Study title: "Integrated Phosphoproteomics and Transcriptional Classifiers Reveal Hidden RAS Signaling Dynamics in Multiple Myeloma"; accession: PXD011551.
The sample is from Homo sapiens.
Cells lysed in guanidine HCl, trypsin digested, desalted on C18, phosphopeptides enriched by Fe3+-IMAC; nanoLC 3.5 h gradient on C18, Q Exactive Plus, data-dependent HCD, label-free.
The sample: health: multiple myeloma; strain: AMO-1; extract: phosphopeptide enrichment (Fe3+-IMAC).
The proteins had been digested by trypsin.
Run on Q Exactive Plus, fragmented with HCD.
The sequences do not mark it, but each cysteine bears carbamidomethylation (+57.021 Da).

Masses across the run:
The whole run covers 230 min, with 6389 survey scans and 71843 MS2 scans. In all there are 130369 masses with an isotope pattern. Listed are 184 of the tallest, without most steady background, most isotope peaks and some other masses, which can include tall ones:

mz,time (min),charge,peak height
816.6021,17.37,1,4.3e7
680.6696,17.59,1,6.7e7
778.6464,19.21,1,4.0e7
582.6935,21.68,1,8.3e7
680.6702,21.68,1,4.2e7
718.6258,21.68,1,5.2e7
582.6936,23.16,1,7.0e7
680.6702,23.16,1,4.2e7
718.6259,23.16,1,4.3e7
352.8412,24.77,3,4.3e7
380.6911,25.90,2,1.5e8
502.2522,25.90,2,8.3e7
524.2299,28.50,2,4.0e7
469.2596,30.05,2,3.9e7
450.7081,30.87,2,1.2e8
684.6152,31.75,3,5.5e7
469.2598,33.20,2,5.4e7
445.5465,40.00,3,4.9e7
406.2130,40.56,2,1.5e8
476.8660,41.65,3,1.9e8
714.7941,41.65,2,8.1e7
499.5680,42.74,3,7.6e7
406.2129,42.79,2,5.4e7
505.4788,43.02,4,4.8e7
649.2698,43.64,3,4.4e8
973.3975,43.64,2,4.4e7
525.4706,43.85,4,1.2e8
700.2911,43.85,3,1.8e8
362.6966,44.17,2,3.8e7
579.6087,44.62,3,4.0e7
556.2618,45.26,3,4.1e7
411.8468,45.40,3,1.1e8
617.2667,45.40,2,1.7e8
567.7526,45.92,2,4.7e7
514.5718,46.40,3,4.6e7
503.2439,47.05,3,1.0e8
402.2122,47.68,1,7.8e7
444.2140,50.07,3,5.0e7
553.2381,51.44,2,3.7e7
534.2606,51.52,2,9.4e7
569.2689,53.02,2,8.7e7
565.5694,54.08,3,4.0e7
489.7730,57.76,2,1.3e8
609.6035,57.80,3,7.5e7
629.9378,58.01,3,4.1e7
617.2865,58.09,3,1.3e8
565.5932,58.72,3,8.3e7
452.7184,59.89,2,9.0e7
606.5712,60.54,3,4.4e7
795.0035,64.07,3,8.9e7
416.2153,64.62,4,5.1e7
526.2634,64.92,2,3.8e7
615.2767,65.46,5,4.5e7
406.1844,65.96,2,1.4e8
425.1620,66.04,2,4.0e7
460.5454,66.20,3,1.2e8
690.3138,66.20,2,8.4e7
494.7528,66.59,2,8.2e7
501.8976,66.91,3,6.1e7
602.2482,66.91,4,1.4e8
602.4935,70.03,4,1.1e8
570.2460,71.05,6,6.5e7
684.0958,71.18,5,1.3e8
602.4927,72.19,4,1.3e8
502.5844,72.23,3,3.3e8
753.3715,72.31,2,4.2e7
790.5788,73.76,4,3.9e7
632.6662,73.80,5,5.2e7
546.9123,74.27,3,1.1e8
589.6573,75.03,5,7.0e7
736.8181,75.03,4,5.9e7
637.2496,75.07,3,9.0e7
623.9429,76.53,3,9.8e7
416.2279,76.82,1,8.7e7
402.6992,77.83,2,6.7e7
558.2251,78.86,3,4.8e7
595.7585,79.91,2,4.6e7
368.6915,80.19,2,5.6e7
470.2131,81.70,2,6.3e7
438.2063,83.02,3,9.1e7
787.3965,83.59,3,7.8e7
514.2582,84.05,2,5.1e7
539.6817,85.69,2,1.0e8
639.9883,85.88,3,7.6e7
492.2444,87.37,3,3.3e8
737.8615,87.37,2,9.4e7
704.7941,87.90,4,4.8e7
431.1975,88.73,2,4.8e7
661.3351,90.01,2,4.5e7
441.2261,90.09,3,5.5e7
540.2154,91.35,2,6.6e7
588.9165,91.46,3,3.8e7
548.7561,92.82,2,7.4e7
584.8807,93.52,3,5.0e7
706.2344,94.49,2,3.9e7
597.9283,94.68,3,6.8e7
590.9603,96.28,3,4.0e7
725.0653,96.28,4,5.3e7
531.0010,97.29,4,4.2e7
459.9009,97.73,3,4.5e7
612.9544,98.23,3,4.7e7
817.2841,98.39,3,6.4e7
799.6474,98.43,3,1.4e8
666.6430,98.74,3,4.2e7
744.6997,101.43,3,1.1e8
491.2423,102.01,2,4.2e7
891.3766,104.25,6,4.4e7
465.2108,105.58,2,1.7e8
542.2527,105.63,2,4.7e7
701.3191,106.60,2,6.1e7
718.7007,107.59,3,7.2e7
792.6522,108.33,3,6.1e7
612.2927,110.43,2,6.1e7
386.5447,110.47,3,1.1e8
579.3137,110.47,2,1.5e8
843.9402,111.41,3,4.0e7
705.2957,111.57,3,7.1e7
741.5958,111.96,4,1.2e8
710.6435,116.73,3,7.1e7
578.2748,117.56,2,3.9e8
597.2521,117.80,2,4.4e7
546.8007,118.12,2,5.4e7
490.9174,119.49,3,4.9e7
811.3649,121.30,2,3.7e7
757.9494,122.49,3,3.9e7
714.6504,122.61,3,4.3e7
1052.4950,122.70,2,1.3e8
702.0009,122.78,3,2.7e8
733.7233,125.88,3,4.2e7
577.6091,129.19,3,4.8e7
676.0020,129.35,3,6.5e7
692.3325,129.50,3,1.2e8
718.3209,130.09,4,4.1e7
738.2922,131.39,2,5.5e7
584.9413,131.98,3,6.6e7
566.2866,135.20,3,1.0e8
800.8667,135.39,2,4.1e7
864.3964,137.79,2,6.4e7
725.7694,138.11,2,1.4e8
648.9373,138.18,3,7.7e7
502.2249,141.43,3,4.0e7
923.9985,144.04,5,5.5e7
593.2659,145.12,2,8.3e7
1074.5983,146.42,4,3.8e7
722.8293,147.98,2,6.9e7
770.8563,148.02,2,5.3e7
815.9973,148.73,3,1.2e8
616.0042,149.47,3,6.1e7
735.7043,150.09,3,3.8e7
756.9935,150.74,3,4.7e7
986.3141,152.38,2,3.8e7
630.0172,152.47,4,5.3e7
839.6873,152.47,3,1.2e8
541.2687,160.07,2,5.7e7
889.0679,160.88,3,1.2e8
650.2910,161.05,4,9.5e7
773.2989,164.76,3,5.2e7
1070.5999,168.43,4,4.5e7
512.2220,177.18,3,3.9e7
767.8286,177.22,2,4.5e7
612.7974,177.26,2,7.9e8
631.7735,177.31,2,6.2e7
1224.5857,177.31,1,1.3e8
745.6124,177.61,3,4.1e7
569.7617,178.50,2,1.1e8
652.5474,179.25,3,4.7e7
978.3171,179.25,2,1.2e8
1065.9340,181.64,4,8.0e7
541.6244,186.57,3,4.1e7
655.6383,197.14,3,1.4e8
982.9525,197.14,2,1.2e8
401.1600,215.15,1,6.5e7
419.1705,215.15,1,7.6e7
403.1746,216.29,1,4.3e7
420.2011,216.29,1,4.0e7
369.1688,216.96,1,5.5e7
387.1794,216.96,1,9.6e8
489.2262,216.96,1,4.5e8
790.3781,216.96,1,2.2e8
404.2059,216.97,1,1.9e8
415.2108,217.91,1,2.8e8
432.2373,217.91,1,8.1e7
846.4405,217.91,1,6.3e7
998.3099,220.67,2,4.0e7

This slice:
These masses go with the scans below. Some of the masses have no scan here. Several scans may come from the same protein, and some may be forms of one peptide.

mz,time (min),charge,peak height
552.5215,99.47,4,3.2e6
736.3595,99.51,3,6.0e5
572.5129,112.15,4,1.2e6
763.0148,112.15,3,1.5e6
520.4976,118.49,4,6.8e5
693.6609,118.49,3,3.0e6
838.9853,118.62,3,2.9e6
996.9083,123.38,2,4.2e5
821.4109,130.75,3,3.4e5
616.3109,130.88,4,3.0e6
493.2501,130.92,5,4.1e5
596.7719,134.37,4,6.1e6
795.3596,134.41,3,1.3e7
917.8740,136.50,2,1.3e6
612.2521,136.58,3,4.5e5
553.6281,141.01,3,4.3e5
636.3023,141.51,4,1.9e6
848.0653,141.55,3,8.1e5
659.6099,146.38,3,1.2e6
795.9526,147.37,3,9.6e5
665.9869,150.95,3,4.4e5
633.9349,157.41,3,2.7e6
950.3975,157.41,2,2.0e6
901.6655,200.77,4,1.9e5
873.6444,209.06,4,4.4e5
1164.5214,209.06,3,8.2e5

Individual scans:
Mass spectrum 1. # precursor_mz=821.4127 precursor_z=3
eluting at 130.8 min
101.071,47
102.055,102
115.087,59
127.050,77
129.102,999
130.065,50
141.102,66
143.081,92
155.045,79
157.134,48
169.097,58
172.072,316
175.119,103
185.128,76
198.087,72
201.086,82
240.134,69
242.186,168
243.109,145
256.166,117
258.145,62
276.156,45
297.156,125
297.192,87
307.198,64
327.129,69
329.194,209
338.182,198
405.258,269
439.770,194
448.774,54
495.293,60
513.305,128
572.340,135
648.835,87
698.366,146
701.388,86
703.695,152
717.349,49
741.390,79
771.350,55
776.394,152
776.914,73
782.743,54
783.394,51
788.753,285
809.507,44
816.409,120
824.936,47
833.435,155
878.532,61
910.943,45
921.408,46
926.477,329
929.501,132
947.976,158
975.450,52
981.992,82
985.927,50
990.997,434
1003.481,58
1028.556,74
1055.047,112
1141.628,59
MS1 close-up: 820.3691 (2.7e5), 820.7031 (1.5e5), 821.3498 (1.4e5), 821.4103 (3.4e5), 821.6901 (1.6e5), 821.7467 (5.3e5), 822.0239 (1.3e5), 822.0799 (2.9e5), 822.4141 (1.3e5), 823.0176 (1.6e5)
Peak assignments:
102.055  immonium E
115.087  a2
143.081  b2
175.119  y1
256.166  b3
307.198  y5^2
329.194  y3
405.258  y7^2
439.770  y8-H3PO4^2
495.293  b5-H2O
513.305  b5
648.835  y12-H3PO4^2
698.366  y13-H3PO4^2
788.753  precursor-H3PO4^3
809.507  y7
816.409  y15-H2O^2
833.435  y16-H3PO4^2
878.532  y8-H3PO4
926.477  y17-H3PO4^2
975.450  y17^2
990.997  y18-H3PO4^2
1055.047  y19-H3PO4^2
Interpretation: AALKEWNGVVSESDS[Phospho]PVKRPGR (confidence 90%)
Source protein: DNA ligase 1 (LIG1, P18858)

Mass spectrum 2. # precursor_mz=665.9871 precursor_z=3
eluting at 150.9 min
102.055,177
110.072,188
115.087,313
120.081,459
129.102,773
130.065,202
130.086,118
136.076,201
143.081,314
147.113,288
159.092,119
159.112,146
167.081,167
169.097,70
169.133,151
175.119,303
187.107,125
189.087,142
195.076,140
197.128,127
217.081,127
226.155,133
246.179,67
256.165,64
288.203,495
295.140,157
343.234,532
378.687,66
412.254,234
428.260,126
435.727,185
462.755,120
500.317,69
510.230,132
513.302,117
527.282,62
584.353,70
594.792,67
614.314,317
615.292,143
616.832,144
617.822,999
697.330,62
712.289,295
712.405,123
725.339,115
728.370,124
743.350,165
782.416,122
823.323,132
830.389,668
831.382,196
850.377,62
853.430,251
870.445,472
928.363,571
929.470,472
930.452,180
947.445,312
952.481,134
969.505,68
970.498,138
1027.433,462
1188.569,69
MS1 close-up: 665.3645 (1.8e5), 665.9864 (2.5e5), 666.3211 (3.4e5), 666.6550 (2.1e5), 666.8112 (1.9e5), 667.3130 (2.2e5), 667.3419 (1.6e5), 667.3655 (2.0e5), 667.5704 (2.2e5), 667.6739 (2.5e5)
Against scan 1, the neutral mass is about 466.28 Da lighter. The peaks in common include scan 1's b2, b3 and b5. Moved by the same mass: scan 1's y7 to 343.234 (y3 here).
Peak assignments:
102.055  immonium E
115.087  a2
129.102  y1-H2O
130.086  y1-NH3
143.081  b2
147.113  y1
159.092  immonium W
159.112  int VS-CO
169.097  int VS-H2O
169.133  int PV-CO
187.107  int VS
189.087  int SE-CO
197.128  int PV
217.081  int SE
246.179  y2
256.165  b3
343.234  y3
412.254  y4-H3PO4
435.727  b8^2
510.230  y4
513.302  b5
527.282  y5-H3PO4
614.314  y6-H3PO4
712.289  y6
743.350  y7-H3PO4
823.323  y7-H2O
830.389  y8-H3PO4
870.445  b8
928.363  y8
952.481  b9-NH3
969.505  b9
1027.433  y9
Interpretation: AALKEWNGVVSESDS[Phospho]PVK (confidence 99%)
Source protein: DNA ligase 1 (LIG1, P18858)

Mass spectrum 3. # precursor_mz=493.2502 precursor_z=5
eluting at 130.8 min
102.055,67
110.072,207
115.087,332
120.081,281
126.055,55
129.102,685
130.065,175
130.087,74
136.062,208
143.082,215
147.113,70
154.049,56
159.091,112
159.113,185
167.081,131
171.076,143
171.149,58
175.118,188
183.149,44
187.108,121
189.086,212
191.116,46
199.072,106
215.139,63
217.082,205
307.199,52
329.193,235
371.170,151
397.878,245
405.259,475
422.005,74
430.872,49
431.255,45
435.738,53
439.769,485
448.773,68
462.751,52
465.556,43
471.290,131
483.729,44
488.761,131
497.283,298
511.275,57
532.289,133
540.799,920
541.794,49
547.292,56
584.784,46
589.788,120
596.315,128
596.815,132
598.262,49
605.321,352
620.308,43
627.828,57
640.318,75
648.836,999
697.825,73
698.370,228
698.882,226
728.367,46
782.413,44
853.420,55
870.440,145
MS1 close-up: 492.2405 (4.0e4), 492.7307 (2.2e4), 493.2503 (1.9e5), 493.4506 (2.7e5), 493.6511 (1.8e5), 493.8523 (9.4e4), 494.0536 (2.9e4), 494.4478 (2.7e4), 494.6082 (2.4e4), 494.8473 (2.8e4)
Same neutral mass as scan 1, at another charge and at about the same time. The peaks in common include scan 1's b2, y1, y3, y5^2 and y7^2.
Peak assignments:
102.055  immonium E
115.087  a2
143.082  b2
159.091  immonium W
159.113  int VS-CO
175.118  y1
187.108  int VS
189.086  int SE-CO
199.072  int SE-H2O
217.082  int SE
307.199  y5^2
329.193  y3
405.259  y7^2
439.769  y8-H3PO4^2
465.556  y12^3
488.761  y8^2
497.283  y9-H3PO4^2
540.799  y10-H3PO4^2
589.788  y10^2
605.321  y11-H3PO4^2
648.836  y12-H3PO4^2
697.825  y12^2
698.370  y13-H3PO4^2
853.420  b8-NH3
870.440  b8
Interpretation: AALKEWNGVVSESDS[Phospho]PVKRPGR (confidence 99%)
Source protein: DNA ligase 1 (LIG1, P18858)

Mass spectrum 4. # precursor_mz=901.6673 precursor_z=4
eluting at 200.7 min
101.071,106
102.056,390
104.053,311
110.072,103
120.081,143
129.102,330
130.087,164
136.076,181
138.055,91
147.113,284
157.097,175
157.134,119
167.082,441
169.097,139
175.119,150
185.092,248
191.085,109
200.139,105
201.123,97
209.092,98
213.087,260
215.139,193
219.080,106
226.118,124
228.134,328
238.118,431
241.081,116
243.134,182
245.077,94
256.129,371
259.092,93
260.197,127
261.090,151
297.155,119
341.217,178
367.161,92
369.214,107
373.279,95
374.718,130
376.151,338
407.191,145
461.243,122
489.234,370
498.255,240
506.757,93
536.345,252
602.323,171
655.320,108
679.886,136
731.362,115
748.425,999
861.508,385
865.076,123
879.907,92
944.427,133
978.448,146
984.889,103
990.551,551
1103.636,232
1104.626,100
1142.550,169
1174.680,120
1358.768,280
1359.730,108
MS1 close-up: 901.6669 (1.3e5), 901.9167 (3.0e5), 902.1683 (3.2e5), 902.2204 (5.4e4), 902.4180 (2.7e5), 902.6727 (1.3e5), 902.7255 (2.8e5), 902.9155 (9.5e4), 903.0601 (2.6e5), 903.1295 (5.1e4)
Peak assignments:
102.056  immonium E
104.053  immonium M
129.102  y1-H2O
130.087  y1-NH3
136.076  immonium Y
147.113  y1
200.139  a2
228.134  b2
238.118  int PSA-H2O
256.129  int PSA
260.197  y2
369.214  int PSAI
373.279  y3
374.718  y6^2
376.151  int PDY
489.234  int LPDY
498.255  int PSAIE
536.345  y4
602.323  int PDYLI
679.886  y12^2
748.425  y6
861.508  y7
984.889  b19-NH3^2
990.551  y8
1103.636  y9
1174.680  y10
1358.768  y12
Interpretation: LNNSS[Phospho]PNSSGGVKEDCTASMEPSAIELPDYLIK (confidence 55%) or LNNS[Phospho]SPNSSGGVKEDCTASMEPSAIELPDYLIK (confidence 15%) or LNNSSPNS[Phospho]SGGVKEDCTASMEPSAIELPDYLIK (confidence 5%) or LNNSSPNSS[Phospho]GGVKEDCTASMEPSAIELPDYLIK (confidence 5%)
Localization is not certain.
Source protein: RNA polymerase II elongation factor ELL2 (ELL2, O00472)

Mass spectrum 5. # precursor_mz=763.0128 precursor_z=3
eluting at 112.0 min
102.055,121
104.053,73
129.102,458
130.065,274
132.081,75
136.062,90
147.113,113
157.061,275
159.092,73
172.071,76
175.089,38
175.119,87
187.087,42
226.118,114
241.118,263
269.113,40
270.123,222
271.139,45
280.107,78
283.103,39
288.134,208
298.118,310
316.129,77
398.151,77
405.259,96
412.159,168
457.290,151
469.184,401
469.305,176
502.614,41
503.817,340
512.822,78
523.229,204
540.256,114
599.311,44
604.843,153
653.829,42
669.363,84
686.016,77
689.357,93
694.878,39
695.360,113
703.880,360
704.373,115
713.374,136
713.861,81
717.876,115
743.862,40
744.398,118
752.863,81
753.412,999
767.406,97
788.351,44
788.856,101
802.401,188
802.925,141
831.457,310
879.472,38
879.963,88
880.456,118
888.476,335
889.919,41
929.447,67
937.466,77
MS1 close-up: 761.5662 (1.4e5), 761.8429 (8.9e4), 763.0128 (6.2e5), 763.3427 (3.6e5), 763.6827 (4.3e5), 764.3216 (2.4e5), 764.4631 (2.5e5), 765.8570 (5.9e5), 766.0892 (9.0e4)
Peak assignments:
102.055  a1
129.102  y1-H2O
147.113  y1
159.092  immonium W
271.139  int NGV
288.134  a2
298.118  b2-H2O
316.129  b2
412.159  b3-H2O
457.290  y4
469.184  b4-H2O
469.305  y8^2
503.817  y9-H3PO4^2
604.843  y11-H3PO4^2
653.829  y11^2
669.363  y12-H3PO4^2
752.863  y13-H3PO4^2
802.401  y14-H3PO4^2
880.456  y16-H3PO4^2
929.447  y16^2
937.466  y17-H3PO4^2
Interpretation: EWNGVVS[Phospho]ESDS[Phospho]PVKRPGRK (confidence 70%) or EWNGVVS[Phospho]ES[Phospho]DSPVKRPGRK (confidence 25%)
Localization is not certain.
Source protein: DNA ligase 1 (LIG1, P18858)

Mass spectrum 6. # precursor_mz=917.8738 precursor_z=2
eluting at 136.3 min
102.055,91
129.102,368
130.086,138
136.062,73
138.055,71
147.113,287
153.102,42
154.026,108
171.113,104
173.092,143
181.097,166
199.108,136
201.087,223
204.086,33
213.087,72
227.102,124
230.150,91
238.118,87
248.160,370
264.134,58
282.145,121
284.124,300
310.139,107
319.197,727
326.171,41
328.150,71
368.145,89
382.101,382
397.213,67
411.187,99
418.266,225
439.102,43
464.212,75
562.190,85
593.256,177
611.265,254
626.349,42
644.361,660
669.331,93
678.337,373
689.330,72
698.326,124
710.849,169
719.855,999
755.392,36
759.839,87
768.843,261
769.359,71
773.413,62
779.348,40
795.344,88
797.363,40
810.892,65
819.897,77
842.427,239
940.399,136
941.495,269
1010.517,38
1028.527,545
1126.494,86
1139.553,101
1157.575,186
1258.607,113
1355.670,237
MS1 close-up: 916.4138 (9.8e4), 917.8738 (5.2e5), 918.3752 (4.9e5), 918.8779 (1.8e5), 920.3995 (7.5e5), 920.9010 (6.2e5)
Peak assignments:
102.055  immonium E
129.102  y1-H2O
130.086  y1-NH3
147.113  y1
171.113  int VA
173.092  a2
181.097  int PT-H2O
199.108  int PT
201.087  b2
227.102  int EP
230.150  y2-H2O
248.160  y2
284.124  b3-H3PO4
310.139  int PTE-H2O
319.197  y3
326.171  int PEV
328.150  int PTE
382.101  b3
418.266  y4
562.190  b5-H2O
611.265  b6-H3PO4
626.349  y6-H2O
644.361  y6
678.337  y13-H3PO4^2
755.392  y7-H2O
768.843  y14-H3PO4^2
797.363  b8-H3PO4
842.427  y8-H3PO4
940.399  y8
941.495  y9-H3PO4
1028.527  y10-H3PO4
1126.494  y10
1157.575  y11-H3PO4
1258.607  y12-H3PO4
1355.670  y13-H3PO4
Interpretation: AET[Phospho]PTESVS[Phospho]EPEVATK (confidence 99%)
Source protein: DNA ligase 1 (LIG1, P18858)

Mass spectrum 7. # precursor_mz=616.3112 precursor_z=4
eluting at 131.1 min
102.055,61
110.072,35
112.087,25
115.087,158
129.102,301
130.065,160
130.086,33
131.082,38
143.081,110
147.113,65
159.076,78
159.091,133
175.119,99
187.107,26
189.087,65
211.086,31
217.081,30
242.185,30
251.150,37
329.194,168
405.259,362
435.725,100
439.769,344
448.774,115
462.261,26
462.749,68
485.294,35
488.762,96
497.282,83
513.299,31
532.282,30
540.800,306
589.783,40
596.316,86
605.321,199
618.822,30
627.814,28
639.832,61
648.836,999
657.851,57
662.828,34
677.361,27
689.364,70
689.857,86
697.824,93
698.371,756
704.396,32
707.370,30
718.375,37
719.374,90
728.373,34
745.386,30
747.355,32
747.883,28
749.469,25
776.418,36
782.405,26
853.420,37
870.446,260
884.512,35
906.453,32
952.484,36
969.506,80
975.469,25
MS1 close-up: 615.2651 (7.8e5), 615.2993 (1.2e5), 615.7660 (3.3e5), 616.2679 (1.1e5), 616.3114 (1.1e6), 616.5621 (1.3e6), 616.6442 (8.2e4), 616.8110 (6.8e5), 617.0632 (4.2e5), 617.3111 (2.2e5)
Same neutral mass as scan 1, at another charge and at about the same time. Recurring here: scan 1's b2, b5, y1, y3, y7^2 and y17^2.
Peak assignments:
102.055  immonium E
112.087  immonium R-NH3
115.087  a2
143.081  b2
159.091  immonium W
175.119  y1
187.107  int VS
189.087  int SE-CO
217.081  int SE
242.185  int LK
329.194  y3
405.259  y7^2
435.725  b8^2
439.769  y8-H3PO4^2
485.294  y4
488.762  y8^2
497.282  y9-H3PO4^2
513.299  b5
540.800  y10-H3PO4^2
589.783  y10^2
605.321  y11-H3PO4^2
648.836  y12-H3PO4^2
697.824  y12^2
698.371  y13-H3PO4^2
747.355  y13^2
776.418  y15-H3PO4^2
853.420  b8-NH3
870.446  b8
952.484  b9-NH3
969.506  b9
975.469  y17^2
Interpretation: AALKEWNGVVSESDS[Phospho]PVKRPGR (confidence 99%)
Source protein: DNA ligase 1 (LIG1, P18858)

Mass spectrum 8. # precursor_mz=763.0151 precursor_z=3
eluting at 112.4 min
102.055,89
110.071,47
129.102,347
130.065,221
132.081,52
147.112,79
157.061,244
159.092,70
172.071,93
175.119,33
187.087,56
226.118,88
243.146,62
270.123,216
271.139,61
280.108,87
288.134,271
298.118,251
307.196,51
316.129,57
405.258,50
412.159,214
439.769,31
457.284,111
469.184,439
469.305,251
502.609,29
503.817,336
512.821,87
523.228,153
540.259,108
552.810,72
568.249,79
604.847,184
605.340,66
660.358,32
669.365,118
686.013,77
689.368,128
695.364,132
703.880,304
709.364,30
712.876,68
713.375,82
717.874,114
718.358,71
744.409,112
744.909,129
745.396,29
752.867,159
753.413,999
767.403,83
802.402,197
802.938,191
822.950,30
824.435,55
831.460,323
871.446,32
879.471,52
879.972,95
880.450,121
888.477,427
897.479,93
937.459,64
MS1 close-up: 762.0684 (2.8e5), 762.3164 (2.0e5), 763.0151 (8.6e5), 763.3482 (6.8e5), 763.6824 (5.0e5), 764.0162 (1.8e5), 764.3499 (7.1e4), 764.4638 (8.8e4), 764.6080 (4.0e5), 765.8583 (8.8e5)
Peak assignments:
102.055  a1
129.102  y1-H2O
147.112  y1
159.092  immonium W
271.139  int NGV
288.134  a2
298.118  b2-H2O
307.196  y5^2
316.129  b2
412.159  b3-H2O
457.284  y4
469.184  b4-H2O
469.305  y8^2
503.817  y9-H3PO4^2
552.810  y9^2
568.249  b5-H2O
604.847  y11-H3PO4^2
669.365  y12-H3PO4^2
709.364  y12-H2O^2
718.358  y12^2
752.867  y13-H3PO4^2
802.402  y14-H3PO4^2
880.450  y16-H3PO4^2
937.459  y17-H3PO4^2
Interpretation: EWNGVVS[Phospho]ESDS[Phospho]PVKRPGRK (confidence 90%) or EWNGVVS[Phospho]ES[Phospho]DSPVKRPGRK (confidence 5%)
Localization is not certain.
Source protein: DNA ligase 1 (LIG1, P18858)

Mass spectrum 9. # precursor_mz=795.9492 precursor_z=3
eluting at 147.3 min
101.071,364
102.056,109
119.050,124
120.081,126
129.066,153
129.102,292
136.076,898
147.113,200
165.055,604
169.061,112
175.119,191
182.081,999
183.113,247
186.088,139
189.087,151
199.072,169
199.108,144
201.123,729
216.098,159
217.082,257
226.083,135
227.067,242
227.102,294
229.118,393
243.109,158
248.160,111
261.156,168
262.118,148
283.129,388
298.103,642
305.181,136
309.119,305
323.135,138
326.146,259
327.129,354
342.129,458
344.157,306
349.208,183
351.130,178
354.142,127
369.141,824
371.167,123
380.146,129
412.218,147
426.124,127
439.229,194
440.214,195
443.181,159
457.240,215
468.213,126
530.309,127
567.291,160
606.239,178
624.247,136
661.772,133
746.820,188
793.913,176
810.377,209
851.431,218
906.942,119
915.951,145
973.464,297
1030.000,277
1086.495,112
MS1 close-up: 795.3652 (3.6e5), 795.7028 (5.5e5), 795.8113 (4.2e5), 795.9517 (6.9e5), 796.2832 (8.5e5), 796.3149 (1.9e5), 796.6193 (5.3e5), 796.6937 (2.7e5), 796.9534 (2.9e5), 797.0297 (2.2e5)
Peak assignments:
101.071  a1
102.056  immonium E
136.076  immonium Y
182.081  y1
199.072  b2-NH3
216.098  b2
283.129  y2
326.146  b3-H2O
327.129  b3-NH3
342.129  int DPE
344.157  b3
371.167  int QNQ
380.146  y3-H2O
439.229  b4-H2O
440.214  b4-NH3
443.181  int PEDT
457.240  b4
567.291  b5-H2O
606.239  y5-H2O
624.247  y5
810.377  b7-NH3
Interpretation: QSQIQNQQGEDS[Phospho]GS[Phospho]DPEDTY (confidence 90%)
Source protein: DNA ligase 1 (LIG1, P18858)

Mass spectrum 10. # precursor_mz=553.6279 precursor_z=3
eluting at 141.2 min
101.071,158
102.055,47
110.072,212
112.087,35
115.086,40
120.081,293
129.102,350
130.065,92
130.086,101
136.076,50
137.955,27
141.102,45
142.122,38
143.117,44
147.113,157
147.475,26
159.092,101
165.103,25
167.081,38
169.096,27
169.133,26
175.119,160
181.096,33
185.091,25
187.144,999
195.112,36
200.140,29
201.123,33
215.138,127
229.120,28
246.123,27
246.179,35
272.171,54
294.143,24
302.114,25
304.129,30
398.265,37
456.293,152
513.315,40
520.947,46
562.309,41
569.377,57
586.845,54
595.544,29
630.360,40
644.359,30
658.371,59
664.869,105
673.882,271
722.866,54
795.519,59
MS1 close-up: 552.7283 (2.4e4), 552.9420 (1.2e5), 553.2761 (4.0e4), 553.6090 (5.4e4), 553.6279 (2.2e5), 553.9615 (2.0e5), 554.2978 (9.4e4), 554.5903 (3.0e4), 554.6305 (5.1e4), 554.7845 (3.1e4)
Peak assignments:
112.087  immonium R-NH3
120.081  immonium F
129.102  y1-H2O
130.086  y1-NH3
141.102  int PA-CO
147.113  y1
169.096  int PA
187.144  a2
201.123  int LS
215.138  b2
246.179  y2
398.265  y7^2
513.315  y9-H3PO4^2
562.309  y9^2
586.845  y10-H3PO4^2
630.360  y11-H3PO4^2
658.371  b12-H3PO4^2
673.882  y12-H3PO4^2
722.866  y12^2
795.519  y7
Interpretation: TLSSFFT[Phospho]PRKPAVK (confidence 99%)
Source protein: DNA ligase 1 (LIG1, P18858)

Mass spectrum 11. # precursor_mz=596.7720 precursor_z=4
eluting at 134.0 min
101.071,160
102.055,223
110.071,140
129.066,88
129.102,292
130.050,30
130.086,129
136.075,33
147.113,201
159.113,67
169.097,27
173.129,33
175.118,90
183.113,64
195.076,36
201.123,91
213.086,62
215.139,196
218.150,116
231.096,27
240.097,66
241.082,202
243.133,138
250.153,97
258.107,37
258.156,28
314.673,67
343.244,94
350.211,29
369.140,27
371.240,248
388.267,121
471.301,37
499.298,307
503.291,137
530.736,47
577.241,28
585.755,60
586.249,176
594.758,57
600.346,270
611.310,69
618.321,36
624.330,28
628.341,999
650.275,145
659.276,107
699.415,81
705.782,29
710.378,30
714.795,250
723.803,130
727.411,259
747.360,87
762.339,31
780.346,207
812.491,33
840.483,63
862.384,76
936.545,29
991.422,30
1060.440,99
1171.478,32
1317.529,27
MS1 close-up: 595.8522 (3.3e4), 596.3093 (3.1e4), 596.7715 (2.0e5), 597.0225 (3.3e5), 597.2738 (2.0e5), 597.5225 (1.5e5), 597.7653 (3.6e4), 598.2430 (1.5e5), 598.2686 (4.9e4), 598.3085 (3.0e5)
Peak assignments:
101.071  immonium Q
102.055  immonium E
129.102  y1-H2O
130.086  y1-NH3
147.113  y1
201.123  y2-NH3
215.139  int TI
218.150  y2
240.097  int QE-H2O
243.133  int LE
250.153  b4^2
258.107  int QE
258.156  b2
314.673  b5^2
343.244  a3
371.240  b3
471.301  a4
499.298  b4
503.291  y4
586.249  y14^3
594.758  y10-H3PO4^2
600.346  a5
611.310  b5-NH3
618.321  y5
628.341  b5
659.276  y11-H3PO4^2
699.415  a6
710.378  b6-NH3
723.803  y12-H3PO4^2
727.411  b6
747.360  y6
780.346  y13-H3PO4^2
862.384  y7
991.422  y8
Interpretation: RTIQEVLEEQS[Phospho]EDEDREAK (confidence 99%)
Source protein: DNA ligase 1 (LIG1, P18858)

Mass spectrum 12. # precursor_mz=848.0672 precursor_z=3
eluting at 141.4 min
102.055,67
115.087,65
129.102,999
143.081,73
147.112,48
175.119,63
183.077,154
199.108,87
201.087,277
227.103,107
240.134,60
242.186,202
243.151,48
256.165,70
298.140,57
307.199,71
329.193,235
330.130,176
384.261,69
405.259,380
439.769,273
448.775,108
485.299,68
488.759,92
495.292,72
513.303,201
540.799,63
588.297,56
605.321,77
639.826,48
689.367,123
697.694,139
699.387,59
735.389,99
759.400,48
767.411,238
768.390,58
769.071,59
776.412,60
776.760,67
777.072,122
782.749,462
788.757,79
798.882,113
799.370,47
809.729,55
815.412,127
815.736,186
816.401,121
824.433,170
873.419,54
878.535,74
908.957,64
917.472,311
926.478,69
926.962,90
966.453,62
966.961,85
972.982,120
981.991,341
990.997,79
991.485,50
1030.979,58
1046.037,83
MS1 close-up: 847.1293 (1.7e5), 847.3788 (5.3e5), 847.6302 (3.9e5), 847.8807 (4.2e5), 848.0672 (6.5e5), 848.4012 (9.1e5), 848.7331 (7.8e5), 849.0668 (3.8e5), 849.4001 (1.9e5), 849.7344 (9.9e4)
Relative to scan 1, this peptide measures about 79.96 Da heavier. The peaks in common include scan 1's b2, b3, b5, y1, y3, y5^2 and y7^2.
Peak assignments:
102.055  immonium E
115.087  a2
143.081  b2
175.119  y1
243.151  y4^2
256.165  b3
307.199  y5^2
329.193  y3
384.261  b4
405.259  y7^2
439.769  y8-H3PO4^2
485.299  y4
488.759  y8^2
495.292  b5-H2O
513.303  b5
540.799  y10-H3PO4^2
605.321  y11-H3PO4^2
699.387  b6
815.412  precursor-H3PO4^3
816.401  y15-H3PO4^2
873.419  y16-H3PO4^2
878.535  y8-H3PO4
966.453  y17-H3PO4^2
966.961  y17-H3PO4^2+i
1030.979  y18-H3PO4^2
Interpretation: AALKEWNGVVS[Phospho]ESDS[Phospho]PVKRPGR (confidence 95%)
Source protein: DNA ligase 1 (LIG1, P18858)

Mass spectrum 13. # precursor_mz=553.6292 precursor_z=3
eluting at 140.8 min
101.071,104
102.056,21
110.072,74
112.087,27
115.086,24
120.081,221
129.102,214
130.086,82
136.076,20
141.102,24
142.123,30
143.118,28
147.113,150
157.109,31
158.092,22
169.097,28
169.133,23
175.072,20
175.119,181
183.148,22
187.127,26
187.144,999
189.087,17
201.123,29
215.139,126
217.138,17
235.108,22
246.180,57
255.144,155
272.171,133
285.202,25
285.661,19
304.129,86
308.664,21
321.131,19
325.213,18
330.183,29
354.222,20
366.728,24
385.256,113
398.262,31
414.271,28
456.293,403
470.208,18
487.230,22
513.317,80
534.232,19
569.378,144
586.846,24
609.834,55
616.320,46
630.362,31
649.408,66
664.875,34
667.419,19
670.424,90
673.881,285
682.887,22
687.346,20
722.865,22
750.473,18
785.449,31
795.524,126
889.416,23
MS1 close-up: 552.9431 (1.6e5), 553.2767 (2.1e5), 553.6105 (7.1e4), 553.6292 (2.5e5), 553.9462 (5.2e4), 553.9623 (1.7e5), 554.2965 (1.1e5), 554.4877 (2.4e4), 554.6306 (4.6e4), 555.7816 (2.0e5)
Same precursor as scan 10 and at about the same time. Recurring here: that scan's b2, y1, y2, y7, y7^2 and y12^2.
Peak assignments:
112.087  immonium R-NH3
120.081  immonium F
129.102  y1-H2O
130.086  y1-NH3
141.102  int PA-CO
147.113  y1
169.097  int PA
175.072  int SS
187.144  a2
201.123  int LS
215.139  b2
235.108  int SF
246.180  y2
285.202  int RK
398.262  y7^2
414.271  y4
513.317  y9-H3PO4^2
586.846  y10-H3PO4^2
630.362  y11-H3PO4^2
673.881  y12-H3PO4^2
722.865  y12^2
795.524  y7
Interpretation: TLSSFFT[Phospho]PRKPAVK (confidence 95%)
Source protein: DNA ligase 1 (LIG1, P18858)

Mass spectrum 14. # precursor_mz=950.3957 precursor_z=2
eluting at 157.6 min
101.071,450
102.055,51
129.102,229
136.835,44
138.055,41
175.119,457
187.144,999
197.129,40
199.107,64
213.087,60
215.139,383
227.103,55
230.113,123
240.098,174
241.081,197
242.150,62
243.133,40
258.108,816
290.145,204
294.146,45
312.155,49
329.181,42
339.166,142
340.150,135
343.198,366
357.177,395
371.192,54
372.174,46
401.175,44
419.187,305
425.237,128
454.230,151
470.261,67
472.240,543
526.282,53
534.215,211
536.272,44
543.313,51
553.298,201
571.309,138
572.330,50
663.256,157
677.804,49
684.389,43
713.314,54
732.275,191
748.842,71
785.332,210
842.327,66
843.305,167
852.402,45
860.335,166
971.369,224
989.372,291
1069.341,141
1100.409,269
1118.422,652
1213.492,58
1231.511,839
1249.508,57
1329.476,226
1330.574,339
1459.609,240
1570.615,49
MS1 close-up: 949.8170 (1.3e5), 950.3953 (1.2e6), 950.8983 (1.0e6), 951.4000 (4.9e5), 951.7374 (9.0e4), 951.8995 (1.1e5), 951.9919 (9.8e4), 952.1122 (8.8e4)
Peak assignments:
101.071  immonium Q
102.055  immonium E
175.119  y1
187.144  a2
197.129  b2-H2O
215.139  b2
230.113  int QE-CO
240.098  int QE-H2O
242.150  int IQ
243.133  int LE
258.108  int QE
290.145  y2
339.166  int QEV-H2O
343.198  b3
357.177  int QEV
371.192  int IQE
372.174  int LEE
401.175  y3-H2O
419.187  y3
454.230  b4-H2O
470.261  int IQEV
472.240  b4
534.215  y4
543.313  a5
553.298  b5-H2O
571.309  b5
663.256  y5
684.389  b6
732.275  y6-H3PO4
860.335  y7-H3PO4
989.372  y8-H3PO4
1069.341  y8-H2O
1118.422  y9-H3PO4
1231.511  y10-H3PO4
1329.476  y10
1330.574  y11-H3PO4
1459.609  y12-H3PO4
Interpretation: TIQEVLEEQS[Phospho]EDEDR (confidence 99%)
Source protein: DNA ligase 1 (LIG1, P18858)

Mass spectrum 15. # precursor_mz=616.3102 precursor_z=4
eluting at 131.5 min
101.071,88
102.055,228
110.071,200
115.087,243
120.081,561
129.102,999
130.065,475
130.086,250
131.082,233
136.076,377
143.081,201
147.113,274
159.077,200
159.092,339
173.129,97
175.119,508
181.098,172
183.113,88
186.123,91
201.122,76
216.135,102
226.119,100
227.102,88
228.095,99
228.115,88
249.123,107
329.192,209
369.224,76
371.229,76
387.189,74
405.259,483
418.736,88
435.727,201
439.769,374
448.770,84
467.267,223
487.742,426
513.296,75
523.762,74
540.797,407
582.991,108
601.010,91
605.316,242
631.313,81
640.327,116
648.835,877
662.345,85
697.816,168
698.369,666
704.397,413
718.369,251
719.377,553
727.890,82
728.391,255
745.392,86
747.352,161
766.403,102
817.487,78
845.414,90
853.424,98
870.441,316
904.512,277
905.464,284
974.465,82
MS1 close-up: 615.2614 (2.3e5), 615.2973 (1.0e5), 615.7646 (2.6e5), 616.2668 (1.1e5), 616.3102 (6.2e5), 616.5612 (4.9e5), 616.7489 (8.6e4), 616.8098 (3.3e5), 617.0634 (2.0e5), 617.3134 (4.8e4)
Same neutral mass as scan 3, in a different charge state. Shared peaks include that scan's b2, b8, y1, y3, y7^2 and y12^2.
Peak assignments:
102.055  immonium E
115.087  a2
143.081  b2
159.092  immonium W
175.119  y1
329.192  y3
371.229  int LKE
405.259  y7^2
435.727  b8^2
439.769  y8-H3PO4^2
513.296  b5
540.797  y10-H3PO4^2
605.316  y11-H3PO4^2
648.835  y12-H3PO4^2
697.816  y12^2
698.369  y13-H3PO4^2
747.352  y13^2
853.424  b8-NH3
870.441  b8
Interpretation: AALKEWNGVVSESDS[Phospho]PVKRPGR (confidence 85%) or AALKEWNGVVSES[Phospho]DSPVKRPGR (confidence 15%)
Localization is not certain.
Source protein: DNA ligase 1 (LIG1, P18858)

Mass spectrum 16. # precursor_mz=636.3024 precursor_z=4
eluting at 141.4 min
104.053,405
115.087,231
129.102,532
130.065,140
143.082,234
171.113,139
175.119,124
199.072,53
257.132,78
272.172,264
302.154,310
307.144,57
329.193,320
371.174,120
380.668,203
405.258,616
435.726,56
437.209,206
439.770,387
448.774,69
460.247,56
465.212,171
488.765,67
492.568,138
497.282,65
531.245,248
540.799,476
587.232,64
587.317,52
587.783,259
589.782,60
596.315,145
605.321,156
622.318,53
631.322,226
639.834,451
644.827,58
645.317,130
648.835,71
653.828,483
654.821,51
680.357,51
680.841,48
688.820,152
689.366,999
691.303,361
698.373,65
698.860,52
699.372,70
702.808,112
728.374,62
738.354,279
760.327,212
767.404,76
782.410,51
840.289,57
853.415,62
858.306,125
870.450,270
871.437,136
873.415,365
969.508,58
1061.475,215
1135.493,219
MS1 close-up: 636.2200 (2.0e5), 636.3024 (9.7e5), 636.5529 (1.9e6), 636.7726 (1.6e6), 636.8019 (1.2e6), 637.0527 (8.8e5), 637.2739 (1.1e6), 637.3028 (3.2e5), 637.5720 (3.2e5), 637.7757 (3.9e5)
The same neutral mass as scan 12, in a different charge state and at about the same time. Shared peaks include that scan's b2, b6, y1, y3, y7^2 and y8^2.
Peak assignments:
115.087  a2
143.082  b2
175.119  y1
329.193  y3
405.258  y7^2
435.726  b8^2
439.770  y8-H3PO4^2
488.765  y8^2
497.282  y9-H3PO4^2
540.799  y10-H3PO4^2
589.782  y10^2
605.321  y11-H3PO4^2
688.820  y12-H3PO4^2
699.372  b6
738.354  y13-H3PO4^2
853.415  b8-NH3
870.450  b8
873.415  y16-H3PO4^2
969.508  b9
1135.493  y19-NH3^2
Interpretation: AALKEWNGVVS[Phospho]ESDS[Phospho]PVKRPGR (confidence 98%)
Source protein: DNA ligase 1 (LIG1, P18858)

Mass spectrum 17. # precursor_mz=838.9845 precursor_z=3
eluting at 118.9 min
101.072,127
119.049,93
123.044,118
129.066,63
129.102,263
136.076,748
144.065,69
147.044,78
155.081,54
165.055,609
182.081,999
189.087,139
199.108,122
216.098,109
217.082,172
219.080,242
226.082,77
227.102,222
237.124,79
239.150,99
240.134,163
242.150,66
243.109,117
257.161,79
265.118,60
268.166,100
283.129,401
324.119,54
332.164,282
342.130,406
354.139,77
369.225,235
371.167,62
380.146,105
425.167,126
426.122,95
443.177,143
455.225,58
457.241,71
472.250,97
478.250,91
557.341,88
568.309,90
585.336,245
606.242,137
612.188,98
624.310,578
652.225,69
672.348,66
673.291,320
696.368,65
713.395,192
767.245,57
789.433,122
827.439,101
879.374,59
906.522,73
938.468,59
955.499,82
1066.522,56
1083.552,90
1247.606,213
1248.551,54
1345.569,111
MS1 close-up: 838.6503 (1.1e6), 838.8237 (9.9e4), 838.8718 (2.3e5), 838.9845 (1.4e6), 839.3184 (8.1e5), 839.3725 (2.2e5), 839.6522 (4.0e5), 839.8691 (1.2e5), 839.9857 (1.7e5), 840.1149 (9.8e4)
Peak assignments:
101.072  immonium Q
136.076  immonium Y
182.081  y1
239.150  b2-H2O
240.134  b2-NH3
257.161  b2
265.118  y2-H2O
283.129  y2
324.119  int DPE-H2O
342.130  int DPE
371.167  int QNQ
380.146  y3-H2O
443.177  int PEDT
455.225  b4-NH3
457.241  int QSQI
472.250  b4
478.250  b8^2
557.341  a5
568.309  b5-NH3
585.336  b5
606.242  y5-H2O
696.368  b6-NH3
713.395  b6
827.439  b7
938.468  b8-NH3
955.499  b8
1066.522  b9-NH3
1083.552  b9
Interpretation: KQSQIQNQQGEDS[Phospho]GS[Phospho]DPEDTY selected as M+1 (confidence 85%)
Source protein: DNA ligase 1 (LIG1, P18858)

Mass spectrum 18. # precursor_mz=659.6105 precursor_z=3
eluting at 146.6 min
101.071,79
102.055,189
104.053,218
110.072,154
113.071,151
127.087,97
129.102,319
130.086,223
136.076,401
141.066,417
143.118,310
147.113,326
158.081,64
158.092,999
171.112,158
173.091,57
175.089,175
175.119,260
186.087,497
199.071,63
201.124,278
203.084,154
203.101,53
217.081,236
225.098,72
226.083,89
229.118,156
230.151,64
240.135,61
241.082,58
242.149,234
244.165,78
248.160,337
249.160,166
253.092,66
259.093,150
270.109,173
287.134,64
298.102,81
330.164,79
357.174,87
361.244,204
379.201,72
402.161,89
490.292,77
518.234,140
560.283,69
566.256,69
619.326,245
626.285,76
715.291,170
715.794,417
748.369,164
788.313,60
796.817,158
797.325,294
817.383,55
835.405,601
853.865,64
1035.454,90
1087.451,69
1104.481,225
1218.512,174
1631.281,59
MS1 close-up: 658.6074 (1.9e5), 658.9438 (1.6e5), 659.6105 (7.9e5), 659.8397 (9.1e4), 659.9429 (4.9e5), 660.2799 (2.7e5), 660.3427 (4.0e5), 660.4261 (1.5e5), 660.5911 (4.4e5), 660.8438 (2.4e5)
Peak assignments:
101.071  immonium Q
102.055  immonium E
104.053  immonium M
129.102  y1-H2O
130.086  y1-NH3
147.113  y1
158.092  a2
173.091  int AT
186.087  b2
199.071  int TD-H2O
201.124  int DL-CO
217.081  int TD
229.118  int DL
230.151  y2-H2O
241.082  int EE-H2O
242.149  int LQ
248.160  y2
259.093  int EE
270.109  b3-NH3
287.134  b3
330.164  int TDL
357.174  int DLQ
361.244  y3
402.161  b4
490.292  y4
518.234  y9-H3PO4^2
619.326  y5
626.285  b6-NH3
748.369  y6
817.383  y7-H2O
835.405  y7
1035.454  y9-H3PO4
Interpretation: NATDLQNSS[Phospho]MSEEELTK (confidence 80%) or NATDLQNS[Phospho]SMSEEELTK (confidence 15%)
Localization is not certain.
Source protein: Peroxisomal biogenesis factor 19 (PEX19, P40855)

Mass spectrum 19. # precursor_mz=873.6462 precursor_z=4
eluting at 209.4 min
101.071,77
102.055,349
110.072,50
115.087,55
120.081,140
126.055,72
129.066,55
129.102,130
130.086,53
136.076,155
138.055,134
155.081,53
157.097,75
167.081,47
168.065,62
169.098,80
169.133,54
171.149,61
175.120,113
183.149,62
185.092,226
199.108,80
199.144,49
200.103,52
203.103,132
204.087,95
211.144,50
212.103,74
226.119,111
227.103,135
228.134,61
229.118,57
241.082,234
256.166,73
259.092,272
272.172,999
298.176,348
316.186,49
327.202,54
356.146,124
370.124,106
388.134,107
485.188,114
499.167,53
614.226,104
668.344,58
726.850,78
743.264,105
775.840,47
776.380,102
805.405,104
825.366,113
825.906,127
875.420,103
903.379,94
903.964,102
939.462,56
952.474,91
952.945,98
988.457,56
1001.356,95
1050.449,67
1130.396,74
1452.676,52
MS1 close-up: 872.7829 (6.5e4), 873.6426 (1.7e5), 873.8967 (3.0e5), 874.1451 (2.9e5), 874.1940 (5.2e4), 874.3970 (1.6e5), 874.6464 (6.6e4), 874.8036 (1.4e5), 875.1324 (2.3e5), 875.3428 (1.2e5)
Peak assignments:
101.071  immonium Q
102.055  immonium E
110.072  immonium H
120.081  immonium F
129.066  int AG
129.102  int GV-CO
157.097  int GV
171.149  int VV-CO
175.120  y1
183.149  int IP-CO
185.092  b2-H2O
199.108  int PE-CO
199.144  int VV
200.103  int AAG
203.103  b2
211.144  int IP
227.103  int PE
228.134  int AGV
229.118  int VE
241.082  int EE-H2O
256.166  int GVV
259.092  int EE
272.172  y2
298.176  b3-H2O
316.186  b3
327.202  int AGVV
356.146  int PEE
370.124  int EEE-H2O
388.134  int EEE
485.188  int PEEE
614.226  int PEEEE
668.344  y6-H3PO4
726.850  y12-H3PO4^2
775.840  y12^2
776.380  y13-H3PO4^2
805.405  y7-H3PO4
825.366  y13^2
825.906  y14-H3PO4^2
903.379  y7
903.964  y16-H3PO4^2
939.462  y17-H3PO4^2
952.474  y8-H3PO4
952.945  y16^2
988.457  y17^2
1050.449  y8
1452.676  y12-H3PO4
Interpretation: TTIPEEEEEEEEAAGVVVEEELFHQQGT[Phospho]PR (confidence 90%)
Source protein: Lamin-B1 (LMNB1, P20700)

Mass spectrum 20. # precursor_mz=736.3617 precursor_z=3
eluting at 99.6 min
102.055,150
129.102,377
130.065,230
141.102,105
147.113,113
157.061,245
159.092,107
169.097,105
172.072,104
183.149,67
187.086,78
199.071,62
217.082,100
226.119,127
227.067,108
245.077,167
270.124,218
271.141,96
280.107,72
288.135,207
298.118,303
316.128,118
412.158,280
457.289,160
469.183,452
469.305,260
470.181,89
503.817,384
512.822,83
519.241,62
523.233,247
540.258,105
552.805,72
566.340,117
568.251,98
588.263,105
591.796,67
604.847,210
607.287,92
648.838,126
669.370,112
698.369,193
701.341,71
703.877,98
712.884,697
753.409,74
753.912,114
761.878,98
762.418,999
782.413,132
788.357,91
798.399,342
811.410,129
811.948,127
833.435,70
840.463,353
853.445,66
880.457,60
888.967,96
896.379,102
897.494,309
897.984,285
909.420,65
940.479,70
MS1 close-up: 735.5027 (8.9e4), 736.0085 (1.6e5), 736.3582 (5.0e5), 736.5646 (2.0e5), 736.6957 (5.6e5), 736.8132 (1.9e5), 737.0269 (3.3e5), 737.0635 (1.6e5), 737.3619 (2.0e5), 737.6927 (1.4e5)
Compared with scan 8, this peptide measures about 79.96 Da lighter. Shared peaks include that scan's b2, y1, y4, y8^2 and y9^2.
Peak assignments:
102.055  a1
129.102  y1-H2O
147.113  y1
159.092  immonium W
172.072  int NG
199.071  int SE-H2O
217.082  int SE
271.141  int NGV
288.135  a2
298.118  b2-H2O
316.128  b2
412.158  b3-H2O
457.289  y4
469.183  b4-H2O
469.305  y8^2
503.817  y9-H3PO4^2
552.805  y9^2
568.251  b5-H2O
604.847  y11-H3PO4^2
669.370  y12-H3PO4^2
712.884  y13-H3PO4^2
761.878  y13^2
762.418  y14-H3PO4^2
811.410  y14^2
811.948  y15-H3PO4^2
840.463  y16-H3PO4^2
880.457  y16-H2O^2
897.494  y17-H3PO4^2
Interpretation: EWNGVVSESDS[Phospho]PVKRPGRK (confidence 98%)
Source protein: DNA ligase 1 (LIG1, P18858)

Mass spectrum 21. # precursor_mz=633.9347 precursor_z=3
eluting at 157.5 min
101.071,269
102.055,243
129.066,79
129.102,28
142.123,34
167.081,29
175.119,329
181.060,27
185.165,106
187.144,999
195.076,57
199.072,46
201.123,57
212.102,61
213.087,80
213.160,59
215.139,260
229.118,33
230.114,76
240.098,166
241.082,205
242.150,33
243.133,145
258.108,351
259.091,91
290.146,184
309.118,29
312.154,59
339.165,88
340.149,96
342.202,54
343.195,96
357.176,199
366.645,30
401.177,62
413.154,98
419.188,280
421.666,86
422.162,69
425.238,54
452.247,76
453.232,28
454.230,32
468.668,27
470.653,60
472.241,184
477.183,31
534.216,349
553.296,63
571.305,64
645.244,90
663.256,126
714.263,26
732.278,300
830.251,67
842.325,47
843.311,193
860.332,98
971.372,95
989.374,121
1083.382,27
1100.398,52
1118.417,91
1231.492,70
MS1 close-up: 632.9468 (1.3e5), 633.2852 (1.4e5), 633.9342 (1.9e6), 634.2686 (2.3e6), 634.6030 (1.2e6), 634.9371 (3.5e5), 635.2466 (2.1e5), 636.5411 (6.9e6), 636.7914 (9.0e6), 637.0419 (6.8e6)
Same neutral mass as scan 14, at another charge and at about the same time. Shared peaks include that scan's b3, b4, b5, y1, y2, y3, y4 and y5.
Peak assignments:
101.071  immonium Q
102.055  immonium E
175.119  y1
185.165  int VL-CO
187.144  a2
201.123  int EV-CO
213.160  int VL
215.139  b2
229.118  int EV
230.114  int QE-CO
240.098  int QE-H2O
241.082  int EE-H2O
242.150  int IQ
243.133  int LE
258.108  int QE
259.091  int EE
290.146  y2
339.165  int QEV-H2O
342.202  int EVL
343.195  b3
357.176  int QEV
366.645  y6-H3PO4^2
401.177  y3-H2O
419.188  y3
454.230  b4-H2O
470.653  y7-H2O^2
472.241  b4
534.216  y4
553.296  b5-H2O
571.305  b5
645.244  y5-H2O
663.256  y5
732.278  y6-H3PO4
830.251  y6
860.332  y7-H3PO4
989.374  y8-H3PO4
1118.417  y9-H3PO4
Interpretation: TIQEVLEEQS[Phospho]EDEDR (confidence 99%)
Source protein: DNA ligase 1 (LIG1, P18858)

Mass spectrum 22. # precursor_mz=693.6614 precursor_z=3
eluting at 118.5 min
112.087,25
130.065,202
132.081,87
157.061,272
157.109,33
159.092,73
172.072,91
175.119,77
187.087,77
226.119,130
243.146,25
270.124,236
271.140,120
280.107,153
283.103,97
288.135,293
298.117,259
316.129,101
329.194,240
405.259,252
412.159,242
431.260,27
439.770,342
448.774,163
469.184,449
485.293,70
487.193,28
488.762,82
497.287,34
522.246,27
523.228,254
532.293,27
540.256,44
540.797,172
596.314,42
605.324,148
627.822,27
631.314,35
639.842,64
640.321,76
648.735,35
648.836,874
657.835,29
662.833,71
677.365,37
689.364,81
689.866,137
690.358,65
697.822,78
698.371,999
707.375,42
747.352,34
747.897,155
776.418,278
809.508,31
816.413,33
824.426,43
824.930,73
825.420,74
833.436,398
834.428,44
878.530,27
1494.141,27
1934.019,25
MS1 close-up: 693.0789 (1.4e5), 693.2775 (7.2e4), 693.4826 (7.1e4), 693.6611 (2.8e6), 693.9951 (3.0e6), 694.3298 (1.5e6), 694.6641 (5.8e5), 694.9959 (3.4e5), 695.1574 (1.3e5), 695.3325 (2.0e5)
Compared with scan 20, the neutral mass is about 128.10 Da lighter. The peaks in common include that scan's b2. Moved by the same mass, divided by the ion's charge: scan 20's y4 to 329.194 (y3 here), y8^2 to 405.259 (y7^2 here), y9^2 to 488.762 (y8^2 here), y13^2 to 697.822 (y12^2 here), y14^2 to 747.352 (y13^2 here).
Peak assignments:
112.087  immonium R-NH3
157.109  y1-H2O
159.092  immonium W
172.072  int NG
175.119  y1
271.140  int NGV
288.135  a2
298.117  b2-H2O
316.129  b2
329.194  y3
405.259  y7^2
412.159  b3-H2O
439.770  y8-H3PO4^2
469.184  b4-H2O
485.293  y4
487.193  b4
488.762  y8^2
497.287  y9-H3PO4^2
540.797  y10-H3PO4^2
605.324  y11-H3PO4^2
648.836  y12-H3PO4^2
697.822  y12^2
698.371  y13-H3PO4^2
747.352  y13^2
747.897  y14-H3PO4^2
776.418  y15-H3PO4^2
809.508  y7
833.436  y16-H3PO4^2
878.530  y8-H3PO4
Interpretation: EWNGVVSESDS[Phospho]PVKRPGR (confidence 98%)
Source protein: DNA ligase 1 (LIG1, P18858)

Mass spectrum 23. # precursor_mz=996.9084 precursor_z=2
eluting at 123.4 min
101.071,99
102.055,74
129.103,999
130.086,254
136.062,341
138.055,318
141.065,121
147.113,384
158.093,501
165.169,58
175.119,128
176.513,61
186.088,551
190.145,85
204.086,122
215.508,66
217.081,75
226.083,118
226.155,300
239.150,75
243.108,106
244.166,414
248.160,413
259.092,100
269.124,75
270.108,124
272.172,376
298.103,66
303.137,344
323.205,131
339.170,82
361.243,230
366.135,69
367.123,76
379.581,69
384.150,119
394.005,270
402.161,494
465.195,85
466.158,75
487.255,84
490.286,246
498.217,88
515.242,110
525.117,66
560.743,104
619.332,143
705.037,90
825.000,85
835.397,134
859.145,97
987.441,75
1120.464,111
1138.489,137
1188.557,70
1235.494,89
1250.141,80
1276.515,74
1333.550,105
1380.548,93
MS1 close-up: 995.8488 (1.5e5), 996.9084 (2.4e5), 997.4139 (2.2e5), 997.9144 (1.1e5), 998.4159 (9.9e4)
Peak assignments:
101.071  immonium Q
102.055  immonium E
129.103  y1-H2O
130.086  y1-NH3
147.113  y1
158.093  a2
186.088  b2
248.160  y2
269.124  b3-H2O
270.108  b3-NH3
361.243  y3
384.150  b4-H2O
402.161  b4
490.286  y4
498.217  b5-NH3
515.242  b5
619.332  y5
835.397  y7
1138.489  y10-H3PO4
1276.515  b12-H3PO4
Interpretation: NATDLQNS[Phospho]SM[Oxidation]SEEELTK (confidence 55%) or NATDLQNSS[Phospho]M[Oxidation]SEEELTK (confidence 40%)
Localization is not certain.
Source protein: Peroxisomal biogenesis factor 19 (PEX19, P40855)

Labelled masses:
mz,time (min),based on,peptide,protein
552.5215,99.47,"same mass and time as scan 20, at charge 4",EWNGVVSESDS[Phospho]PVKRPGRK,LIG1
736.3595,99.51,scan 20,EWNGVVSESDS[Phospho]PVKRPGRK,LIG1
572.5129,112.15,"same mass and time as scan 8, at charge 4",EWNGVVS[Phospho]ESDS[Phospho]PVKRPGRK (site uncertain),LIG1
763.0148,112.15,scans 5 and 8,EWNGVVS[Phospho]ESDS[Phospho]PVKRPGRK (site uncertain),LIG1
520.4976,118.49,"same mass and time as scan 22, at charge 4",EWNGVVSESDS[Phospho]PVKRPGR,LIG1
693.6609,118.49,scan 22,EWNGVVSESDS[Phospho]PVKRPGR,LIG1
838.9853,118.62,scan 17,KQSQIQNQQGEDS[Phospho]GS[Phospho]DPEDTY selected as M+1,LIG1
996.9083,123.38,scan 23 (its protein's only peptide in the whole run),NATDLQNS[Phospho]SM[Oxidation]SEEELTK (site uncertain),PEX19 (rests on one peptide)
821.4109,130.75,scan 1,AALKEWNGVVSESDS[Phospho]PVKRPGR,LIG1
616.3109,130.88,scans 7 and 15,AALKEWNGVVSESDS[Phospho]PVKRPGR,LIG1
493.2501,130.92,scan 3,AALKEWNGVVSESDS[Phospho]PVKRPGR,LIG1
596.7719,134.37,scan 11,RTIQEVLEEQS[Phospho]EDEDREAK,LIG1
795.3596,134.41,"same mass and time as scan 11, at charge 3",RTIQEVLEEQS[Phospho]EDEDREAK,LIG1
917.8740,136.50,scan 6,AET[Phospho]PTESVS[Phospho]EPEVATK,LIG1
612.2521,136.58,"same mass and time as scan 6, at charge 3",AET[Phospho]PTESVS[Phospho]EPEVATK,LIG1
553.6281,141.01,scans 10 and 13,TLSSFFT[Phospho]PRKPAVK,LIG1
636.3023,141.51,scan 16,AALKEWNGVVS[Phospho]ESDS[Phospho]PVKRPGR,LIG1
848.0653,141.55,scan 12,AALKEWNGVVS[Phospho]ESDS[Phospho]PVKRPGR,LIG1
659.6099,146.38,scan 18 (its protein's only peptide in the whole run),NATDLQNSS[Phospho]MSEEELTK (site uncertain),PEX19 (rests on one peptide)
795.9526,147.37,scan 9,QSQIQNQQGEDS[Phospho]GS[Phospho]DPEDTY,LIG1
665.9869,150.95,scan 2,AALKEWNGVVSESDS[Phospho]PVK,LIG1
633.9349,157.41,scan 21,TIQEVLEEQS[Phospho]EDEDR,LIG1
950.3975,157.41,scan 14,TIQEVLEEQS[Phospho]EDEDR,LIG1
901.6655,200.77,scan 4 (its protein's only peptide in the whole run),LNNSS[Phospho]PNSSGGVKEDCTASMEPSAIELPDYLIK (site uncertain),ELL2 (rests on one peptide)
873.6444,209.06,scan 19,TTIPEEEEEEEEAAGVVVEEELFHQQGT[Phospho]PR,LMNB1
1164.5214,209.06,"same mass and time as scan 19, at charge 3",TTIPEEEEEEEEAAGVVVEEELFHQQGT[Phospho]PR,LMNB1

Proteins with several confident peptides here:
- Scans 1, 2, 3, 5, 6, 7, 8, 9, 10, 11, 12, 13, 14, 15, 16, 17, 20, 21 and 22: 10 peptides of DNA ligase 1 (LIG1, P18858). These scans cover residues 37-59, 131-149, 193-208, 227-240 and 899-919 of its 919 residues.